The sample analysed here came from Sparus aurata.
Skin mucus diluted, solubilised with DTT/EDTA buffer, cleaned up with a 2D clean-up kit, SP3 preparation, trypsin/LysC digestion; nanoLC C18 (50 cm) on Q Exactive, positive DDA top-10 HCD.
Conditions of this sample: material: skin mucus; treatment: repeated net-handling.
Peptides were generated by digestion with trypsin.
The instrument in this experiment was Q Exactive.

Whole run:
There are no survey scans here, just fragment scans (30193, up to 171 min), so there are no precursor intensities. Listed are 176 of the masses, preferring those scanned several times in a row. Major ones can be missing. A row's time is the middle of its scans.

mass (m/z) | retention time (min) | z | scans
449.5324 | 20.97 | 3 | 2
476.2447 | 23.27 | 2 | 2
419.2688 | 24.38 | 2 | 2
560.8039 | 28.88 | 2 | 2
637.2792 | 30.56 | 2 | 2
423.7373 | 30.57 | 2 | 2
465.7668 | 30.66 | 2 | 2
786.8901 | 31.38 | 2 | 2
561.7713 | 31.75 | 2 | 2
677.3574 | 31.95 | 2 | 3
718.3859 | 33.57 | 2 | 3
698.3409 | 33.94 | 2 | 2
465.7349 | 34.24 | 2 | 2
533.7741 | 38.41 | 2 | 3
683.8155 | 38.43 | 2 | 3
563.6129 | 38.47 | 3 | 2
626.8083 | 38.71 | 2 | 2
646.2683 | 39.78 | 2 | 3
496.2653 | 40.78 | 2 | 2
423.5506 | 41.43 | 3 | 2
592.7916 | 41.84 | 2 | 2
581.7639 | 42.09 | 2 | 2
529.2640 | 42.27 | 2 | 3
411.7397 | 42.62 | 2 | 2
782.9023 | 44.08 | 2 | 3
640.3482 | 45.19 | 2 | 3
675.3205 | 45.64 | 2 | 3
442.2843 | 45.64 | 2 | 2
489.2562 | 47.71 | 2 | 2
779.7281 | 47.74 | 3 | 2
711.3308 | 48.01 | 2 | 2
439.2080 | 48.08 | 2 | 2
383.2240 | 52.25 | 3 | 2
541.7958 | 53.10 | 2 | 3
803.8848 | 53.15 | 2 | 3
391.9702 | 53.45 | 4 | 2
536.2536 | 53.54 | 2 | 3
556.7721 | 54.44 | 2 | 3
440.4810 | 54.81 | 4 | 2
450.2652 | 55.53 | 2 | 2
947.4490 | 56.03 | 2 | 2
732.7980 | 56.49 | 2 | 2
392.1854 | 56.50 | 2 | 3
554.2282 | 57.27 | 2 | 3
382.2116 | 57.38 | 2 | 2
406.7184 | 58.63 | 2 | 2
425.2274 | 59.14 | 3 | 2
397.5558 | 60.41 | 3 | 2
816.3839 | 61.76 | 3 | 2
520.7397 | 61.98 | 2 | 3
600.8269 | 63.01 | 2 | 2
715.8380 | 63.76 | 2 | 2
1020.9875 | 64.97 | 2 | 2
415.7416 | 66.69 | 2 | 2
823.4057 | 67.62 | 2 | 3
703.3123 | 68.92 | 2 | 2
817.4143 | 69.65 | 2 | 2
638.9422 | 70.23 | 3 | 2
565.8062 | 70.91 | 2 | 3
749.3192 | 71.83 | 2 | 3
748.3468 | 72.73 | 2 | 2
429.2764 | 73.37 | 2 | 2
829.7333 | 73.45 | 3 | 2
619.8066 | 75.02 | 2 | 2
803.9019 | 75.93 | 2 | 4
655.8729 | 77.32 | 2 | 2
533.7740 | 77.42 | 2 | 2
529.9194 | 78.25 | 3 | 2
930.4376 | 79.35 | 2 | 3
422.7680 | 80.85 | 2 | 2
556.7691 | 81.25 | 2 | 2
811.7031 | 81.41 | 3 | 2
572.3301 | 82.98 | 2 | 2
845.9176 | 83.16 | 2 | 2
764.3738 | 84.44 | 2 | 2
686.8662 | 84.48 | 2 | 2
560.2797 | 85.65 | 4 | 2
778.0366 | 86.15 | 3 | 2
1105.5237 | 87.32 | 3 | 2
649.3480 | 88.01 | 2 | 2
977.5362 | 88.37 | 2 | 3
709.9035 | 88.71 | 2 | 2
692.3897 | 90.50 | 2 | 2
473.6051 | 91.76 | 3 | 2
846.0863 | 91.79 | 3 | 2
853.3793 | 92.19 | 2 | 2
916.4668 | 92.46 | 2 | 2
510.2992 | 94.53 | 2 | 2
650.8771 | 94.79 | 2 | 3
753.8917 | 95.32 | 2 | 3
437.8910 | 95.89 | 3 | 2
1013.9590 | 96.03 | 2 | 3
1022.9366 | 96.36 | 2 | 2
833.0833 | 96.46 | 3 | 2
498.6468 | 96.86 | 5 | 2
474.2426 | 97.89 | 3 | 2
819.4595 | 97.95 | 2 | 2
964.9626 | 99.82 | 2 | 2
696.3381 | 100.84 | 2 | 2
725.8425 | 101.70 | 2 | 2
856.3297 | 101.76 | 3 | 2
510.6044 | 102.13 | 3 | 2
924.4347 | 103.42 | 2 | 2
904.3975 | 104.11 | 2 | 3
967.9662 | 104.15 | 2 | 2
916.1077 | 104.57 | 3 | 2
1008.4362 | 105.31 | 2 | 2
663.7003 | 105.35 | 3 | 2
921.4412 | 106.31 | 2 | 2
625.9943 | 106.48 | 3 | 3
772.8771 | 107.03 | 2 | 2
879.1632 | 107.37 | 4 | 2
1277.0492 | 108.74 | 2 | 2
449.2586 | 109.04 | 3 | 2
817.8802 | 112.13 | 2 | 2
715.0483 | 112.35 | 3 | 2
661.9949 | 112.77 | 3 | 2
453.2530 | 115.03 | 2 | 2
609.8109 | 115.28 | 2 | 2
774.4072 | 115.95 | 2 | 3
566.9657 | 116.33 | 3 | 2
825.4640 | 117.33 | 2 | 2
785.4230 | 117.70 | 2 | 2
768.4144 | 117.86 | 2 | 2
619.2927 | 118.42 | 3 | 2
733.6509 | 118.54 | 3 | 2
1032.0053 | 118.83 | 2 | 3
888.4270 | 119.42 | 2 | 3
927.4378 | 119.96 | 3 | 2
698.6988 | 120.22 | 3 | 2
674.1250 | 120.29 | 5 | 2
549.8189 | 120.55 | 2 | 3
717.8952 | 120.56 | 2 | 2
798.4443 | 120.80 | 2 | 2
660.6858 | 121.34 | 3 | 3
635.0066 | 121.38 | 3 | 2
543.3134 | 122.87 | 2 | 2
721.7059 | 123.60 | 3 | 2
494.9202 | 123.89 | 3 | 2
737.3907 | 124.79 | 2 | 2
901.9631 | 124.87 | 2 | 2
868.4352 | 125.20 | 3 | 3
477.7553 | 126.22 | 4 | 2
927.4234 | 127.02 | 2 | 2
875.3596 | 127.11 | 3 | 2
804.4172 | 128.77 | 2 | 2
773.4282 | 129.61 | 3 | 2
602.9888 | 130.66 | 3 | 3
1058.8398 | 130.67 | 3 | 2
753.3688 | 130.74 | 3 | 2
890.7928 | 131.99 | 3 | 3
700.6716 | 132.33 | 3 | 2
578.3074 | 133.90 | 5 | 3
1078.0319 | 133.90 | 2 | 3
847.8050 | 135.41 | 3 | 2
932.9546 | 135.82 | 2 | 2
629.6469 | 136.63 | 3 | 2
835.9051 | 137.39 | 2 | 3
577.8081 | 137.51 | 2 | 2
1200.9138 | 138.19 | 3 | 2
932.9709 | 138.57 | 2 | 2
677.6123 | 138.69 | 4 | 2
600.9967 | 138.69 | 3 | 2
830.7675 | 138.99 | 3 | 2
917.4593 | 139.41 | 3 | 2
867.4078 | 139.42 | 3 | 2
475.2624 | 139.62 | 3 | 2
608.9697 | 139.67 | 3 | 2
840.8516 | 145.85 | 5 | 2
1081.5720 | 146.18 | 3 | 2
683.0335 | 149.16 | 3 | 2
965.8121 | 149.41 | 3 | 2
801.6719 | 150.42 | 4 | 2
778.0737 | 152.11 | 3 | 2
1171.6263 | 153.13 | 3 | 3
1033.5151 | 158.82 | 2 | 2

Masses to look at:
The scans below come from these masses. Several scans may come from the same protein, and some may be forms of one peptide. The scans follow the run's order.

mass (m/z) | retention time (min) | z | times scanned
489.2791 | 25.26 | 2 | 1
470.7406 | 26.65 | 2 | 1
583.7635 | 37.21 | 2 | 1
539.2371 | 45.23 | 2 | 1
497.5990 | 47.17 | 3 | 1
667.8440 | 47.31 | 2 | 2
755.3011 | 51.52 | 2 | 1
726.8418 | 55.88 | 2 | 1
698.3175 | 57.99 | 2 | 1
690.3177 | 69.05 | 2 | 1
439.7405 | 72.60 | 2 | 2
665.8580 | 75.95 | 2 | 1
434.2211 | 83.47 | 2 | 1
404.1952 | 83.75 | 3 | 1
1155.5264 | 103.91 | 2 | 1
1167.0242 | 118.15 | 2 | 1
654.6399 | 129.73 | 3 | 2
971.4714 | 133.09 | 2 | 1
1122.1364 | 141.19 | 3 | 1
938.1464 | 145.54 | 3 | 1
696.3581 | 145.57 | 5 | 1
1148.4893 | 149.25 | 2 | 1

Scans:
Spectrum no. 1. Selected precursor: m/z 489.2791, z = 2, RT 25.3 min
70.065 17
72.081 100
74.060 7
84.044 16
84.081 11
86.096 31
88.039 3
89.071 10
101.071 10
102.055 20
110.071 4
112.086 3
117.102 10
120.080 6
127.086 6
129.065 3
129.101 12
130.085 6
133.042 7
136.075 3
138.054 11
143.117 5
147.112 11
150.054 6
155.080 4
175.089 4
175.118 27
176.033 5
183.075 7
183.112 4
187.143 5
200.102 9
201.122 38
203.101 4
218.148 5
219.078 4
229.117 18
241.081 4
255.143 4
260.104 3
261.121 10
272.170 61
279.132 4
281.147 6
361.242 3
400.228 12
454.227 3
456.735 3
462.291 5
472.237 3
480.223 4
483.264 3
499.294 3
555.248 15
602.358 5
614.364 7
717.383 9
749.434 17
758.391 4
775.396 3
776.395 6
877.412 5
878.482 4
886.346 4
Labelled peaks: 72.081 V immonium, 74.060 T immonium, 84.044 E-H2O immonium, 84.081 K-NH3 immonium, 86.096 L/I immonium, 102.055 E immonium, 129.101 y1-H2O+, 130.085 y1-NH3+, 147.112 y1+, 201.122 a2+, 229.117 b2+, 361.242 y3+, 462.291 y4+, 749.434 y7+, 878.482 y8+
Proposed peptide: VESTVTTIK, firm

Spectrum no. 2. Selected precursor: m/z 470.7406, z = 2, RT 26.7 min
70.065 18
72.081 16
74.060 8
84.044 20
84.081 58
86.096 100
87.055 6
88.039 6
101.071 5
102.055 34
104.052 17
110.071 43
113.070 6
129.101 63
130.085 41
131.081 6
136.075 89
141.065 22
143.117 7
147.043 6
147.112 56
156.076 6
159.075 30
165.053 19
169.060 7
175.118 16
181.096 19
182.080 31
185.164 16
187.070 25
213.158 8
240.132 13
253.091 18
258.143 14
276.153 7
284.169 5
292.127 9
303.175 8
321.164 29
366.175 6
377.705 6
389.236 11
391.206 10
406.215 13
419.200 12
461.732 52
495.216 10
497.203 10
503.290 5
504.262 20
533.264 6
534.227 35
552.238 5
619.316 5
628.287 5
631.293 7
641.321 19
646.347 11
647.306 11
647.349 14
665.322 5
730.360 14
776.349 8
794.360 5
Labelled peaks: 84.044 E-H2O immonium, 84.081 K-NH3 immonium, 86.096 L/I immonium, 88.039 D immonium, 102.055 a1+, 110.071 H immonium, 129.101 y1-H2O+, 130.085 y1-NH3+, 147.112 y1+, 159.075 a2+, 169.060 b2-H2O+, 187.070 b2+, 253.091 HD internal, 258.143 y2-H2O+, 276.153 y2+, 321.164 y5++, 366.175 IHD internal, 377.705 y6++, 389.236 y3+, 406.215 y7++, 419.200 b4-H2O+, 461.732 prec-H2O++, 495.216 HDLE internal, 504.262 y4+, 534.227 b5-H2O+, 552.238 b5+, 641.321 y5+, 647.306 b6-H2O+, 665.322 b6+, 776.349 b7-H2O+, 794.360 b7+
Proposed peptide: EGIHDLEK, good

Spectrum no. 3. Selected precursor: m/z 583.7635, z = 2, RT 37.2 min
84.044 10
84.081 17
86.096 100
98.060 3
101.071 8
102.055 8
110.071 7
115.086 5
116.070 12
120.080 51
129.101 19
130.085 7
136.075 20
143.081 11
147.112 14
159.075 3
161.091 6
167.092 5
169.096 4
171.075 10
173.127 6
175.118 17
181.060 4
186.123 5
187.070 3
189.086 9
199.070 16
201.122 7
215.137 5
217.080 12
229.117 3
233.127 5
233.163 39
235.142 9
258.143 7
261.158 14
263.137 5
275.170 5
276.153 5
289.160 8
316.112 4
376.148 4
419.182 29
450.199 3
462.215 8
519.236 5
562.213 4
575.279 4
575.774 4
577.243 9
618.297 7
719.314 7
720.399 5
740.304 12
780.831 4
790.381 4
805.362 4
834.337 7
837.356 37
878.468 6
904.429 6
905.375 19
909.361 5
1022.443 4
Labelled peaks: 84.044 E-H2O immonium, 84.081 K-NH3 immonium, 86.096 L/I immonium, 102.055 a1+, 129.101 y1-H2O+, 130.085 y1-NH3+, 136.075 Y immonium, 147.112 y1+, 159.075 GE-CO internal, 173.127 SL-CO internal, 187.070 GE internal, 189.086 a2+, 199.070 b2-H2O+, 201.122 SL internal, 217.080 b2+, 258.143 y2-H2O+, 276.153 y2+, 316.112 GEE internal, 376.148 PYD internal, 419.182 y7++, 462.215 y4+, 519.236 y9++, 562.213 PYDGE internal, 577.243 y5+, 740.304 y6+, 837.356 y7+
Proposed peptide: ESLPYDGEEK, firm

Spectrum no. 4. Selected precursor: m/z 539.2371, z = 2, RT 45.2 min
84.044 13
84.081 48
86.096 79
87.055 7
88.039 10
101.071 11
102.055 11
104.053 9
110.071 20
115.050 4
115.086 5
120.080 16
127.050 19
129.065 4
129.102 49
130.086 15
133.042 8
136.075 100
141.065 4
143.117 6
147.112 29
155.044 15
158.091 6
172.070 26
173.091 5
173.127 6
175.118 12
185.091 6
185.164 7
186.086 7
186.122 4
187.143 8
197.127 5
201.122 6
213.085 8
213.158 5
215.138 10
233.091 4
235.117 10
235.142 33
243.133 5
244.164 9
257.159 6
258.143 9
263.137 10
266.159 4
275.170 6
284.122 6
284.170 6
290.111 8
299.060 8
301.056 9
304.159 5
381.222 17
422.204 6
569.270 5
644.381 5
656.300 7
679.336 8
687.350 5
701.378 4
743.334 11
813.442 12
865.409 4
Labelled peaks: 84.044 Q-NH3 immonium, 84.081 K-NH3 immonium, 87.055 N immonium, 101.071 Q immonium, 104.053 M immonium, 120.080 F immonium, 129.102 y1-H2O+, 130.086 y1-NH3+, 136.075 Y immonium, 147.112 y1+, 155.044 b2-NH3+, 172.070 b2+, 257.159 y2-H2O+, 258.143 y2-NH3+, 275.170 y2+, 422.204 y3+, 569.270 y4+, 656.300 y5+, 679.336 y6-CH4SO+, 743.334 y6+
Proposed peptide: GNYSSFM[+15.9949]QK, firm

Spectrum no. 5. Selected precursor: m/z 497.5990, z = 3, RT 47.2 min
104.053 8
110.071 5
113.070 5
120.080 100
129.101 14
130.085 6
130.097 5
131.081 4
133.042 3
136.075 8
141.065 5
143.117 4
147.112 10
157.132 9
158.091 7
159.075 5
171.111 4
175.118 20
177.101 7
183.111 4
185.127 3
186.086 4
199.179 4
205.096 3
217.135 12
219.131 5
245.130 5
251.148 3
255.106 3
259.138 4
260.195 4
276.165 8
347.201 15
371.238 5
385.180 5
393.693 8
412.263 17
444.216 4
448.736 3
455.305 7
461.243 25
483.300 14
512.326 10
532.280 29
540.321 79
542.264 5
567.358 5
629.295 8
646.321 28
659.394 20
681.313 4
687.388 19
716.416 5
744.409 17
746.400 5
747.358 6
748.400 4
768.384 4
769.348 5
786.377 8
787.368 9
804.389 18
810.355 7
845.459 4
Labelled peaks: 120.080 F immonium, 131.081 GT-CO internal, 141.065 GT-H2O internal, 157.132 AL-CO internal, 158.091 y1-NH3+, 159.075 GT internal, 175.118 y1+, 177.101 GF-CO internal, 185.127 AL internal, 186.086 NA internal, 205.096 GF internal, 259.138 y2-NH3+, 276.165 y2+, 347.201 y3+, 393.693 y8-H2O++, 412.263 b4+, 444.216 y4-NH3+, 455.305 a5+, 461.243 y4+, 483.300 b5+, 512.326 a6+, 532.280 y5+, 540.321 b6+, 629.295 y6-NH3+, 646.321 y6+, 659.394 a7+, 687.388 b7+, 716.416 a8+, 744.409 b8+, 786.377 y8-H2O+, 787.368 y8-NH3+, 804.389 y8+, 845.459 b9+
Proposed peptide: RALAAGFGTNANATR, firm

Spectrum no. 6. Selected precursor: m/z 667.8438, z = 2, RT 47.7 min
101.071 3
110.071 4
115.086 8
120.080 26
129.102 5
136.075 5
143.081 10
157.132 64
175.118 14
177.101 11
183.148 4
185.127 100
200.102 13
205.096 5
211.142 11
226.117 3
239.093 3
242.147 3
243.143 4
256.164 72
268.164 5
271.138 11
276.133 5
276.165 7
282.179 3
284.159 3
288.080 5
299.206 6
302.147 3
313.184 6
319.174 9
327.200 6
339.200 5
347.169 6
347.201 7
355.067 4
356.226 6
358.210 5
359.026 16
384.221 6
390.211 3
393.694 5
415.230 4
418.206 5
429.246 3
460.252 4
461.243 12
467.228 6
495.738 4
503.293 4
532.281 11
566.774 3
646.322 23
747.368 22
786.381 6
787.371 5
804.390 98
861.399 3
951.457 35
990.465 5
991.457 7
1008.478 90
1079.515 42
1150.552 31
Compared with scan 5, this peptide measures about 156.10 Da lighter. Shared peaks include scan 5's y1+, y2+, y3+, y4+, y5+, y6+ and y8+. Shifted by that mass: scan 5's b4+ to 256.164 (b3+ here), b5+ to 327.200 (b4+ here), b6+ to 384.221 (b5+ here).
Labelled peaks: 115.086 AA-CO internal, 120.080 F immonium, 143.081 AA internal, 157.132 a2+, 175.118 y1+, 177.101 GF-CO internal, 185.127 b2+, 200.102 AAG internal, 205.096 GF internal, 256.164 b3+, 276.133 AGF internal, 276.165 y2+, 299.206 a4+, 313.184 LAAG internal, 327.200 b4+, 347.169 AAGF internal, 347.201 y3+, 356.226 a5+, 384.221 b5+, 393.694 y8-H2O++, 461.243 y4+, 467.228 y9-H2O++, 495.738 y10-H2O++, 532.281 y5+, 566.774 y12-H2O++, 646.322 y6+, 747.368 y7+, 787.371 y8-NH3+, 804.390 y8+, 951.457 y9+, 990.465 y10-H2O+, 991.457 y10-NH3+, 1008.478 y10+, 1079.515 y11+, 1150.552 y12+
Proposed peptide: ALAAGFGTNANATR, firm

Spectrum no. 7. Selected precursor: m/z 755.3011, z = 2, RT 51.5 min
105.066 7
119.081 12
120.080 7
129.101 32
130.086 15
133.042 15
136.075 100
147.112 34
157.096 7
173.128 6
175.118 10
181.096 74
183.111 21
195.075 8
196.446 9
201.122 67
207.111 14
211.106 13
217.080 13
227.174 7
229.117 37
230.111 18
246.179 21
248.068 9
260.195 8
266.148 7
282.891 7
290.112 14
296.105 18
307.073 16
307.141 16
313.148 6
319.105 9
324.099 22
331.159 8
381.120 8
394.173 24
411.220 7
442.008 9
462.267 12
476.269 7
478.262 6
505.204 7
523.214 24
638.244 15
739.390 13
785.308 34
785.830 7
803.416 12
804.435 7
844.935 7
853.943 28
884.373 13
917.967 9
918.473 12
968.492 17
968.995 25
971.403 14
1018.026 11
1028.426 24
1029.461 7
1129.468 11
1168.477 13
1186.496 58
Labelled peaks: 120.080 F immonium, 129.101 y1-H2O+, 130.086 y1-NH3+, 133.042 C(cam) immonium, 136.075 Y immonium, 147.112 y1+, 217.080 ES internal, 248.068 SC[+57.0215] internal, 290.112 y2-NH3+, 296.105 a2+, 307.141 y2+, 319.105 C[+57.0215]GT internal, 324.099 b2+, 381.120 b3+, 394.173 y3+, 505.204 y4-H2O+, 523.214 y4+, 638.244 y5+, 785.308 y6+, 884.373 y7+, 971.403 y8+, 1028.426 y9+, 1129.468 y10+, 1168.477 y11-H2O+, 1186.496 y11+
Proposed peptide: YC[+57.0215]GTGSVFDESC[+57.0215]K, firm

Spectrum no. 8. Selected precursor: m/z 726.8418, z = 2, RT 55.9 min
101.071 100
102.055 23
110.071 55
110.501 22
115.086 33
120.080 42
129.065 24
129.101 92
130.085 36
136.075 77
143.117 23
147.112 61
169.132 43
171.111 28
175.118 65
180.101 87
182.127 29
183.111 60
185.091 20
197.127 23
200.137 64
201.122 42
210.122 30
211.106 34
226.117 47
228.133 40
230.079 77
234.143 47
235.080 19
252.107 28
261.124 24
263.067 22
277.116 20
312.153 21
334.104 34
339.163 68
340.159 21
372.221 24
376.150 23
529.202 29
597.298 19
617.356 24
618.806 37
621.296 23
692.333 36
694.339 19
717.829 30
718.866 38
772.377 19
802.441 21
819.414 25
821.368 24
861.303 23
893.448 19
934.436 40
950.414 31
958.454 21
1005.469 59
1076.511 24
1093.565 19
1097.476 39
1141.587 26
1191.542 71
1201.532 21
Labelled peaks: 101.071 a1+, 102.055 E immonium, 120.080 F immonium, 129.101 y1-H2O+, 130.085 y1-NH3+, 147.112 y1+, 200.137 a2+, 210.122 b2-H2O+, 211.106 b2-NH3+, 228.133 b2+, 234.143 y2+, 339.163 b3-NH3+, 621.296 y5+, 692.333 y6+, 717.829 prec-H2O++, 821.368 y7+, 950.414 y8+, 1097.476 y9+, 1201.532 b10-H2O+
Proposed peptide: QVQFEEAC[+57.0215]NLSK, firm

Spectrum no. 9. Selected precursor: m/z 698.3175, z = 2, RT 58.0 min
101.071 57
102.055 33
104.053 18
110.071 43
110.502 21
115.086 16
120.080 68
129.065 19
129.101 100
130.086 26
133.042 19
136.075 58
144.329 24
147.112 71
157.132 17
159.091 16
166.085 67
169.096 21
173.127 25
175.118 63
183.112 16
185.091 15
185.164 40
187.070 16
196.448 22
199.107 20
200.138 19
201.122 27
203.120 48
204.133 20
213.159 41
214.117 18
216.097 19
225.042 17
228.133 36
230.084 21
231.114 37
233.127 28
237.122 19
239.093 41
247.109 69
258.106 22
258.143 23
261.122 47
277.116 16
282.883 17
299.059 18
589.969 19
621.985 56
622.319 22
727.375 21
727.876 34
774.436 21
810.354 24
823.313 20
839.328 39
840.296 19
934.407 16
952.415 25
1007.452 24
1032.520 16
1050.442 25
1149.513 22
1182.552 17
Labelled peaks: 104.053 M immonium, 129.101 y1-H2O+, 130.086 y1-NH3+, 147.112 y1+, 183.112 b2-CH4SO+, 204.133 y2+, 247.109 b2+, 823.313 y8+, 1050.442 y10+, 1149.513 y11+
Proposed peptide: VM[+15.9949]VNLMDDSGNGK, good

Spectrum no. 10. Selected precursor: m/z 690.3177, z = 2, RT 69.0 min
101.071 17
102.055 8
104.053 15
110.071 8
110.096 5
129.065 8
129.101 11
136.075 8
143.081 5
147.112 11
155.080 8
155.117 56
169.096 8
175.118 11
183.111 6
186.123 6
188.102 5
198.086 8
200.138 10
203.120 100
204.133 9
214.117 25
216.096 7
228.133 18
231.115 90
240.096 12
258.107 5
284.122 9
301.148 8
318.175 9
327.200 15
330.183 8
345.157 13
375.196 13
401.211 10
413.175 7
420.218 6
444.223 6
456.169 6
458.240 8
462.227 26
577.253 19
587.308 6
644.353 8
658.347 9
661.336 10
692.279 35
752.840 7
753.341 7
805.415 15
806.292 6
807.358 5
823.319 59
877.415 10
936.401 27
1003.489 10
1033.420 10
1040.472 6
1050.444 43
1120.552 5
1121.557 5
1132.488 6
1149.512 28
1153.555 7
Against scan 9, the neutral mass is about 16.00 Da lighter. Shared peaks include that scan's y1+, y2+, y8+, y10+ and y11+. Shifted by that mass: scan 9's b2+ to 231.115.
Labelled peaks: 104.053 M immonium, 129.101 y1-H2O+, 147.112 y1+, 186.123 y2-H2O+, 203.120 a2+, 204.133 y2+, 214.117 VN internal, 231.115 b2+, 301.148 y3-NH3+, 318.175 y3+, 327.200 VNL internal, 330.183 b3+, 345.157 MVN internal, 375.196 y4+, 444.223 b4+, 458.240 MVNL internal, 462.227 y5+, 577.253 y6+, 692.279 y7+, 806.292 y8-NH3+, 823.319 y8+, 936.401 y9+, 1033.420 y10-NH3+, 1050.444 y10+, 1132.488 y11-NH3+, 1149.512 y11+
Proposed peptide: VMVNLMDDSGNGK, firm
Further peaks fit a co-eluting peptide: VQLYSEPGFQGR [z=2] - 175.118 y1+, 228.133 b2+, 661.336 y6+, 877.415 y8+, 1040.472 y9+, 1153.555 y10+

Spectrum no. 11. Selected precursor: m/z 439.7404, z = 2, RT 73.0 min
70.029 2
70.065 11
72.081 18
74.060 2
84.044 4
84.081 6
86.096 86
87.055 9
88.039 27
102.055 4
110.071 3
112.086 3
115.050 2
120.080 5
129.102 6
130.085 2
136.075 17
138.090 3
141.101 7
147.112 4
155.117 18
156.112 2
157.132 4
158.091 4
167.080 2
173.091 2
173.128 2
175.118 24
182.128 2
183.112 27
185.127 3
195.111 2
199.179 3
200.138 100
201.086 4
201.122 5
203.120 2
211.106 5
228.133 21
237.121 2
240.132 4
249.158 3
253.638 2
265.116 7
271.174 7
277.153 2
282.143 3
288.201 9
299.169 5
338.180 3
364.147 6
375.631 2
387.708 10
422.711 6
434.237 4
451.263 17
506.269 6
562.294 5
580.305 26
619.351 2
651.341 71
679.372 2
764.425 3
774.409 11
Labelled peaks: 84.044 E-H2O immonium, 86.096 L/I immonium, 87.055 a1+, 102.055 E immonium, 112.086 R-NH3 immonium, 136.075 Y immonium, 157.132 LA-CO internal, 158.091 y1-NH3+, 173.091 AE-CO internal, 175.118 y1+, 185.127 LA internal, 200.138 a2+, 201.086 AE internal, 211.106 b2-NH3+, 228.133 b2+, 249.158 YL-CO internal, 271.174 a3+, 277.153 YL internal, 282.143 b3-NH3+, 288.201 y2+, 299.169 b3+, 364.147 AEY internal, 434.237 y3-NH3+, 451.263 y3+, 562.294 y4-H2O+, 580.305 y4+, 651.341 y5+, 764.425 y6+
Proposed peptide: NLAEYLR, firm

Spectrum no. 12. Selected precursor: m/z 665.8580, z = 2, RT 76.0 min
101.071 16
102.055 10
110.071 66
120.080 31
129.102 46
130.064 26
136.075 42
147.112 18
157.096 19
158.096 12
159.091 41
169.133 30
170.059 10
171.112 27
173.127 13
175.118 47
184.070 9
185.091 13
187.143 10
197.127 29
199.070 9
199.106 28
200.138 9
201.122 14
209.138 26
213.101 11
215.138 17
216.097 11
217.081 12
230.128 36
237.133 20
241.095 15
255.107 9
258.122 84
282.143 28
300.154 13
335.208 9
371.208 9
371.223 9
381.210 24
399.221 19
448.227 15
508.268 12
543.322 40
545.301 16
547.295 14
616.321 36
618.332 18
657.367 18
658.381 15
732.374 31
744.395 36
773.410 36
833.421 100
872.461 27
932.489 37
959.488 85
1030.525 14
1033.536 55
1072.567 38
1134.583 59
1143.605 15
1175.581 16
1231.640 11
Labelled peaks: 159.091 W immonium, 169.133 a2+, 175.118 y1+, 197.127 b2+, 282.143 PTT-H2O internal, 300.154 PTT internal, 371.223 a4+, 381.210 b4-H2O+, 399.221 b4+, 448.227 y3+, 508.268 y9-H2O++, 547.295 y4+, 616.321 y11++, 618.332 y5+, 732.374 y6+, 833.421 y7+, 932.489 y8+, 1033.536 y9+, 1134.583 y10+, 1231.640 y11+
Proposed peptide: VPTTVTNAVSWR, firm

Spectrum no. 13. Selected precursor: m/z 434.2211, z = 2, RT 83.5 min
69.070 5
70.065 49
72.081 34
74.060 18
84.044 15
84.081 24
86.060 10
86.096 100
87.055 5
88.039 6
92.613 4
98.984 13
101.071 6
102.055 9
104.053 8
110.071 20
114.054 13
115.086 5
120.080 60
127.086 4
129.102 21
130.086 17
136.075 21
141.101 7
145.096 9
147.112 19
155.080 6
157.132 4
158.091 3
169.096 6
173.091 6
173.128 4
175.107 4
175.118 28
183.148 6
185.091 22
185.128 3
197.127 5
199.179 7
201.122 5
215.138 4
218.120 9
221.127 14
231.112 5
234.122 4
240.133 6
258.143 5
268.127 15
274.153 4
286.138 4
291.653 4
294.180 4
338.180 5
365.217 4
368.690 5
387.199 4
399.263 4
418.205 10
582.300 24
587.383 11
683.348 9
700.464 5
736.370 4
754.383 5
Labelled peaks: 70.065 P immonium, 74.060 T immonium, 86.060 a1+, 114.054 b1+, 120.080 F immonium, 136.075 Y immonium, 158.091 y1-NH3+, 175.118 y1+, 185.091 b2+, 258.143 a3+, 268.127 b3-H2O+, 286.138 b3+, 291.653 y4++, 338.180 y2+, 368.690 y6-H2O++, 418.205 y3-NH3+, 582.300 y4+, 683.348 y5+, 736.370 y6-H2O+, 754.383 y6+
Proposed peptide: [+42.0106]-AATFPYR, firm

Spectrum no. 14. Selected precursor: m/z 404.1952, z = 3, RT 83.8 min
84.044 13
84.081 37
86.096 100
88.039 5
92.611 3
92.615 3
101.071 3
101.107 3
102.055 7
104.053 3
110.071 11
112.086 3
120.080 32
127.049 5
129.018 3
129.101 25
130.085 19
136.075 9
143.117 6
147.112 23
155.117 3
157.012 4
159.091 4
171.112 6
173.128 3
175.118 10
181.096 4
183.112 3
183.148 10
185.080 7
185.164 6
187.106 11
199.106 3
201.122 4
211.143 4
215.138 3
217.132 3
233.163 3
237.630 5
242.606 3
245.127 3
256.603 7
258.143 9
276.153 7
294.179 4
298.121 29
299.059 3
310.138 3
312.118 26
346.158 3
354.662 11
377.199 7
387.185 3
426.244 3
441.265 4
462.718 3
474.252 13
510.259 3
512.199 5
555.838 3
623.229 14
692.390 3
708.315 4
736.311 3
Labelled peaks: 84.044 E-H2O immonium, 84.081 K-NH3 immonium, 86.096 L/I immonium, 101.107 a1+, 102.055 E immonium, 104.053 M immonium, 112.086 R-NH3 immonium, 175.118 y1+, 298.121 y4++, 354.662 y5++, 708.315 y5+
Proposed peptide: KLTC[+57.0215]LEC[+57.0215]MR, tentative

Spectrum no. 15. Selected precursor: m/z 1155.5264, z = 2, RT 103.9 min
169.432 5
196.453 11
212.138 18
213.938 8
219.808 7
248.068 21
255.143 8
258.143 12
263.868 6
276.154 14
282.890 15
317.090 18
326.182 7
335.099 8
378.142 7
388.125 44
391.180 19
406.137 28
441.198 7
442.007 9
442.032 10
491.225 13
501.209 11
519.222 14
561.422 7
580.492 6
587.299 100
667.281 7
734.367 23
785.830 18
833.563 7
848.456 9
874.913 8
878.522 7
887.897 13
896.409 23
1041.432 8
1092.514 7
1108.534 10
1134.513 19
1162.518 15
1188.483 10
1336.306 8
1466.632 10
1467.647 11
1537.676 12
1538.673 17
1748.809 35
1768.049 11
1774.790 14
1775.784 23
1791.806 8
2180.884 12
Labelled peaks: 248.068 b2+, 255.143 PR[+0.9840] internal, 258.143 y2-H2O+, 276.154 y2+, 317.090 b3-H2O+, 326.182 PR[+0.9840]A internal, 335.099 b3+, 378.142 a4+, 388.125 b4-H2O+, 391.180 y3+, 406.137 b4+, 441.198 PVDE internal, 491.225 a5+, 501.209 b5-H2O+, 519.222 b5+, 587.299 y5+, 734.367 y6+, 887.897 y15-NH3++, 896.409 y15++, 1108.534 y9+, 1466.632 y12+, 1467.647 y12+ 13C, 1537.676 y13+, 1538.673 y13+ 13C, 1774.790 y15-NH3+, 1775.784 y15-NH3+ 13C, 1791.806 y15+
Proposed peptide: SC[+57.0215]SALPR[+0.9840]ADQDTC[+57.0215]LFPVDEK, firm

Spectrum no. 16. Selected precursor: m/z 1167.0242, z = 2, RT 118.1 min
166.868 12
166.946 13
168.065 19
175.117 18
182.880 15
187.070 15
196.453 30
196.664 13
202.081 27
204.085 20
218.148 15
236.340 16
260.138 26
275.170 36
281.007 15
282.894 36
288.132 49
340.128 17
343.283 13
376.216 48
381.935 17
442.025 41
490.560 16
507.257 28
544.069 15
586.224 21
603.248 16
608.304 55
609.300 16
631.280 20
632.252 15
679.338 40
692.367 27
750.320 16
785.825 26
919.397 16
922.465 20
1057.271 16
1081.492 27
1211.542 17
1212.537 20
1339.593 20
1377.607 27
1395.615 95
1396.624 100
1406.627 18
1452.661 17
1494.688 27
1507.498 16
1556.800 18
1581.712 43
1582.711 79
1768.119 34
Labelled peaks: nothing assigned
Proposed peptide: unassigned

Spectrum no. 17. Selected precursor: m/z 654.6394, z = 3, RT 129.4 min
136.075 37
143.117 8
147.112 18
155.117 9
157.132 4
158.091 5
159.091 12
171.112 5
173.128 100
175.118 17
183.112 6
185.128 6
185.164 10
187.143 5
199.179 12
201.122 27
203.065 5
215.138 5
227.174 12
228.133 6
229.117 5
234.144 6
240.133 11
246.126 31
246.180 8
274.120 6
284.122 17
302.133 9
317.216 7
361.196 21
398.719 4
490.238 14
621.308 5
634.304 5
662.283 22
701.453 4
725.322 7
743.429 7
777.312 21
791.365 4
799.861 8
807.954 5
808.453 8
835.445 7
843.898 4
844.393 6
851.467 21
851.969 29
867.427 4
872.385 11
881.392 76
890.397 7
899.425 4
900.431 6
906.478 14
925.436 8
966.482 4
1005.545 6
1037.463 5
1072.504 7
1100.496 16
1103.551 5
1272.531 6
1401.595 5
Labelled peaks: nothing assigned
Proposed peptide: not identified

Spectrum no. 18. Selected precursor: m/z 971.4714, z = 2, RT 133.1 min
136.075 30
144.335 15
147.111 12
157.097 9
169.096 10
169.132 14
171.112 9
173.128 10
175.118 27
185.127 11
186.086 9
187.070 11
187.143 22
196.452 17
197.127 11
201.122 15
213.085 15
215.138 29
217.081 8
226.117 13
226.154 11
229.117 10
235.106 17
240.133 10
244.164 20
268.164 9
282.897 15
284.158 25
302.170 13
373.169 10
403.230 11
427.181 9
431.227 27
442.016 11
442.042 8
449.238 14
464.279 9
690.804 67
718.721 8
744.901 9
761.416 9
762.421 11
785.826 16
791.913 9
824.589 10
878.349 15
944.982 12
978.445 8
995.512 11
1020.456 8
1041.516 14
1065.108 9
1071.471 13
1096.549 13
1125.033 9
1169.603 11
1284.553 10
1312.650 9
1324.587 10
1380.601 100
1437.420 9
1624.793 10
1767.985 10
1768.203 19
Labelled peaks: 136.075 Y immonium, 175.118 y1+, 187.143 a2+, 197.127 b2-H2O+, 215.138 b2+, 284.158 b3-H2O+, 302.170 b3+, 431.227 b4-H2O+, 449.238 b4+, 690.804 y12++, 1071.471 y9+, 1380.601 y12+
Proposed peptide: TISFIPPDGESELMSYR, good

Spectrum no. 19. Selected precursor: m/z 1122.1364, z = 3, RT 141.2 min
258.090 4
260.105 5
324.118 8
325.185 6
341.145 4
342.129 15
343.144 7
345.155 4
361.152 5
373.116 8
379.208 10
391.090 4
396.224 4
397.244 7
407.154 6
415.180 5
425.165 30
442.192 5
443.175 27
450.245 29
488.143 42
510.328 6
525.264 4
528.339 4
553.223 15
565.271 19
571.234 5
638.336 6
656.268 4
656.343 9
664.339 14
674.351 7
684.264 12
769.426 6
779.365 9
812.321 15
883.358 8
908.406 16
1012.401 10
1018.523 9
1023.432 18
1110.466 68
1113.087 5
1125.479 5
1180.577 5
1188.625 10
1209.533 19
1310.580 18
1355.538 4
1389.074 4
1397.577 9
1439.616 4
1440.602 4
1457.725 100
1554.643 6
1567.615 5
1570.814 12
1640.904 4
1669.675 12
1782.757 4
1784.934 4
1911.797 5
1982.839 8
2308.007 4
Labelled peaks: 258.090 PC[+57.0215] internal, 324.118 b3-H2O+, 325.185 PVQ internal, 342.129 b3+, 373.116 PC[+57.0215]D internal, 379.208 y3+, 391.090 C[+57.0215]DD internal, 396.224 PVQA internal, 415.180 a4+, 425.165 b4-H2O+, 443.175 b4+, 450.245 y4+, 488.143 PC[+57.0215]DD internal, 525.264 PVQAE internal, 553.223 b5-H2O+, 565.271 y5+, 571.234 b5+, 664.339 y6+, 684.264 PC[+57.0215]DDPV internal, 779.365 y7+, 908.406 y8+, 1023.432 y9+, 1110.466 y10+, 1209.533 y11+, 1310.580 y12+, 1389.074 y25-NH3++, 1397.577 y25++, 1439.616 y13+, 1554.643 y14+, 1669.675 y15+, 1782.757 y16+, 1911.797 y17+, 1982.839 y18+
Proposed peptide: [-17.0265]-QTETQPC[+57.0215]DDPVQAELDDETVSDEDVDAGFR, firm
Further peaks fit a co-eluting peptide: MQTVTLIPGDGIGPEISSAVMK [z=2] - 260.105 b2+, 361.152 b3+, 674.351 b6+, 1018.523 y10+, 1188.625 y12+, 1457.725 y15+, 1570.814 y16+, 1784.934 y18+

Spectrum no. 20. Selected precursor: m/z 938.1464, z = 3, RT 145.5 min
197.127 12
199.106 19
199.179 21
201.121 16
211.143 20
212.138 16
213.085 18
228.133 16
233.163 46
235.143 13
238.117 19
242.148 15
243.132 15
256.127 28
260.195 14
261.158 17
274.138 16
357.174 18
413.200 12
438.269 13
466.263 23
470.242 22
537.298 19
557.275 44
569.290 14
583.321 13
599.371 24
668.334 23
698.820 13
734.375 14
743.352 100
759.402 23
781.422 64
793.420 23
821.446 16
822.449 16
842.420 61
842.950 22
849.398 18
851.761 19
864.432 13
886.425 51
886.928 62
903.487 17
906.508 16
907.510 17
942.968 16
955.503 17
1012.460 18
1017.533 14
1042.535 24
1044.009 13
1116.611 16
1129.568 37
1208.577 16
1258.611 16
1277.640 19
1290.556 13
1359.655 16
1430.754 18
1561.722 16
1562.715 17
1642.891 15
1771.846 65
Labelled peaks: 233.163 a2+, 238.117 PTG-H2O internal, 256.127 PTG internal, 261.158 b2+, 413.200 y7-NH3++, 466.263 PTGPI internal, 470.242 y4+, 537.298 PTGPIA internal, 557.275 y5+, 743.352 y6+, 842.420 y7+, 886.425 y16++, 886.928 y16++ 13C, 942.968 y17++, 955.503 y8+, 1042.535 y9+, 1044.009 y19++, 1129.568 y10+, 1258.611 y11+, 1359.655 y12+, 1561.722 y14+, 1562.715 y14+ 13C, 1771.846 y16+
Proposed peptide: FLPTGPIAMLPLSDTESSLVWSASHR, firm

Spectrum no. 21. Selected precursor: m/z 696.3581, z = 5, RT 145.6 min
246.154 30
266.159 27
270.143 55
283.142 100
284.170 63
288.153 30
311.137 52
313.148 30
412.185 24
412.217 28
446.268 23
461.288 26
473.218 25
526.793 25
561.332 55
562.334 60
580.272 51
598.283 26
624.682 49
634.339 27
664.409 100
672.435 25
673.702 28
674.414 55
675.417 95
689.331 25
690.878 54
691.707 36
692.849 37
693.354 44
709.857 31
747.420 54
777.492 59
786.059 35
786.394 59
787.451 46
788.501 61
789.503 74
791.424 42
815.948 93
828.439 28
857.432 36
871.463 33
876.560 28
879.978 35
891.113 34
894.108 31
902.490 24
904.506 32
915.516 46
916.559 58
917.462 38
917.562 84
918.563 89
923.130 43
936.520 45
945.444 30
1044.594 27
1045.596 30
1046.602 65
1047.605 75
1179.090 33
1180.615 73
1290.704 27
Labelled peaks: 266.159 y2-H2O+, 270.143 TSV-H2O internal, 283.142 a2+, 284.170 y2+, 288.153 TSV internal, 311.137 b2+, 313.148 PTN internal, 412.185 b3+, 412.217 PTNV internal, 580.272 b5-H2O+, 598.283 b5+, 664.409 y6+, 693.354 b6-H2O+, 777.492 y7+, 786.059 y21+++, 786.394 y21+++ 13C, 876.560 y8+, 923.130 y25+++
Proposed peptide: FYTSVIPTNVFGPHDNFNIEDGHVLPGLIHK, good

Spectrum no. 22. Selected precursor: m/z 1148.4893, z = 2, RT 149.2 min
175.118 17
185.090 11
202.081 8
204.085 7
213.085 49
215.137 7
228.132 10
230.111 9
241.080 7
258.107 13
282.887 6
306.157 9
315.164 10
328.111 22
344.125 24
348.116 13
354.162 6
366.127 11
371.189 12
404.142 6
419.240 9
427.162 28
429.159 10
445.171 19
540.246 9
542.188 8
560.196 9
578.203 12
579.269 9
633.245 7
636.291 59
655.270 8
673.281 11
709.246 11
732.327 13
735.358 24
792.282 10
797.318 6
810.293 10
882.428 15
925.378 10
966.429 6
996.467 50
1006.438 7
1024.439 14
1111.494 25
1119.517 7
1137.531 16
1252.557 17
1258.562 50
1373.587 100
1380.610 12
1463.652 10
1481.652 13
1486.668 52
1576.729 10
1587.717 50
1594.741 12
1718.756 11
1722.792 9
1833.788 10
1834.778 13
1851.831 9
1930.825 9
Labelled peaks: 175.118 y1+, 185.090 DP-CO internal, 213.085 DP internal, 215.137 TI internal, 306.157 y2+, 328.111 DPD internal, 344.125 PDM internal, 348.116 b3-H2O+, 366.127 b3+, 419.240 y3+, 445.171 b4-H2O+, 560.196 b5-H2O+, 578.203 b5+, 579.269 y4+, 636.291 y5+, 673.281 PDMTID internal, 709.246 b6+, 735.358 y6+, 792.282 b7-H2O+, 810.293 b7+, 882.428 y7+, 996.467 y8+, 1111.494 y9+, 1258.562 y10+, 1373.587 y11+, 1486.668 y12+, 1587.717 y13+, 1718.756 y14+, 1833.788 y15+, 1834.778 y15+ 13C, 1930.825 y16+
Proposed peptide: YSDPDMTIDFDNFVGC[+57.0215]LMR, firm
Further peaks fit a co-eluting peptide: EENVGMHQVLDQTLQELNSL [z=2] - 797.318 b7+, 925.378 b8+, 1024.439 b9+, 1137.531 b10+, 1252.557 b11+, 1380.610 b12+, 1481.652 b13+, 1594.741 b14+, 1722.792 b15+, 1851.831 b16+

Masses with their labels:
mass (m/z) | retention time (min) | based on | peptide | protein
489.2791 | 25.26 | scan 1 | VESTVTTIK | TPD52L1
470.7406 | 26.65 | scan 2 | EGIHDLEK | PSMB2
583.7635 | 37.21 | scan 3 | ESLPYDGEEK | PRKCI
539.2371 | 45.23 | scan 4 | GNYSSFM[+15.9949]QK | GFPT1
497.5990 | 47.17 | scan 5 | RALAAGFGTNANATR | calpain-2 (U5YQL7)
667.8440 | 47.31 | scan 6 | ALAAGFGTNANATR | calpain-2 (U5YQL7)
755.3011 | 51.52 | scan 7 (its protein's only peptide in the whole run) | YC[+57.0215]GTGSVFDESC[+57.0215]K | Chitotriosidase-1 (A0A671V7Y3) (rests on one peptide)
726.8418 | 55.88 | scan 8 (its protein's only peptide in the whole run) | QVQFEEAC[+57.0215]NLSK | Ras-related protein Rab-19 (A0A671Z1N0) (rests on one peptide)
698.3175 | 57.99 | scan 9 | VM[+15.9949]VNLMDDSGNGK | calpain-2 (U5YQL7)
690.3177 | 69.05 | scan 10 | VMVNLMDDSGNGK | calpain-2 (U5YQL7)
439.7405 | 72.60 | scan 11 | NLAEYLR | PSMB2
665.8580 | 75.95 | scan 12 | VPTTVTNAVSWR | AP1M2
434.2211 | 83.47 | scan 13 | [+42.0106]-AATFPYR | PRPF8
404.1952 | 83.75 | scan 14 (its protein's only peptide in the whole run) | KLTC[+57.0215]LEC[+57.0215]MR (only a guess) | ZBTB21, if the peptide is right (rests on one peptide)
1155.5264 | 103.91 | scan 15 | SC[+57.0215]SALPR[+0.9840]ADQDTC[+57.0215]LFPVDEK | GFPT1
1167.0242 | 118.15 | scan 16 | not assigned | -
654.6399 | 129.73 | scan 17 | not assigned | -
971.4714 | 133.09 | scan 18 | TISFIPPDGESELMSYR | AP1M2
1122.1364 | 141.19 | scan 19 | [-17.0265]-QTETQPC[+57.0215]DDPVQAELDDETVSDEDVDAGFR | calpain-2 (U5YQL7)
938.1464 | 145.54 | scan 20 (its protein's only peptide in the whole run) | FLPTGPIAMLPLSDTESSLVWSASHR | COQ6 (rests on one peptide)
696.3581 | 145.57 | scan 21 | FYTSVIPTNVFGPHDNFNIEDGHVLPGLIHK | GFUS
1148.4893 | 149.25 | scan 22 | YSDPDMTIDFDNFVGC[+57.0215]LMR | calpain-2 (U5YQL7)

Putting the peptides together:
- Scans 2 and 11: 2 peptides of Proteasome subunit beta (PSMB2, A0A671UXK8). These scans cover residues 87-93 and 186-193 of its 199 residues.
- Scans 4 and 15: 2 peptides of glutamine--fructose-6-phosphate transaminase (isomerizing) (GFPT1, A0A671UJ77). These scans cover residues 235-254 and 320-328 of its 682 residues.
- Scans 5, 6, 9, 10, 19 and 22: 5 peptides of calpain-2 (U5YQL7). These scans cover residues 12-26, 503-532, 576-588 and 647-665 of its 697 residues.
- Scans 12 and 18: 2 peptides of AP-1 complex subunit mu-2 (AP1M2, A0A671YQC3). These scans cover residues 150-161 and 253-269 of its 425 residues.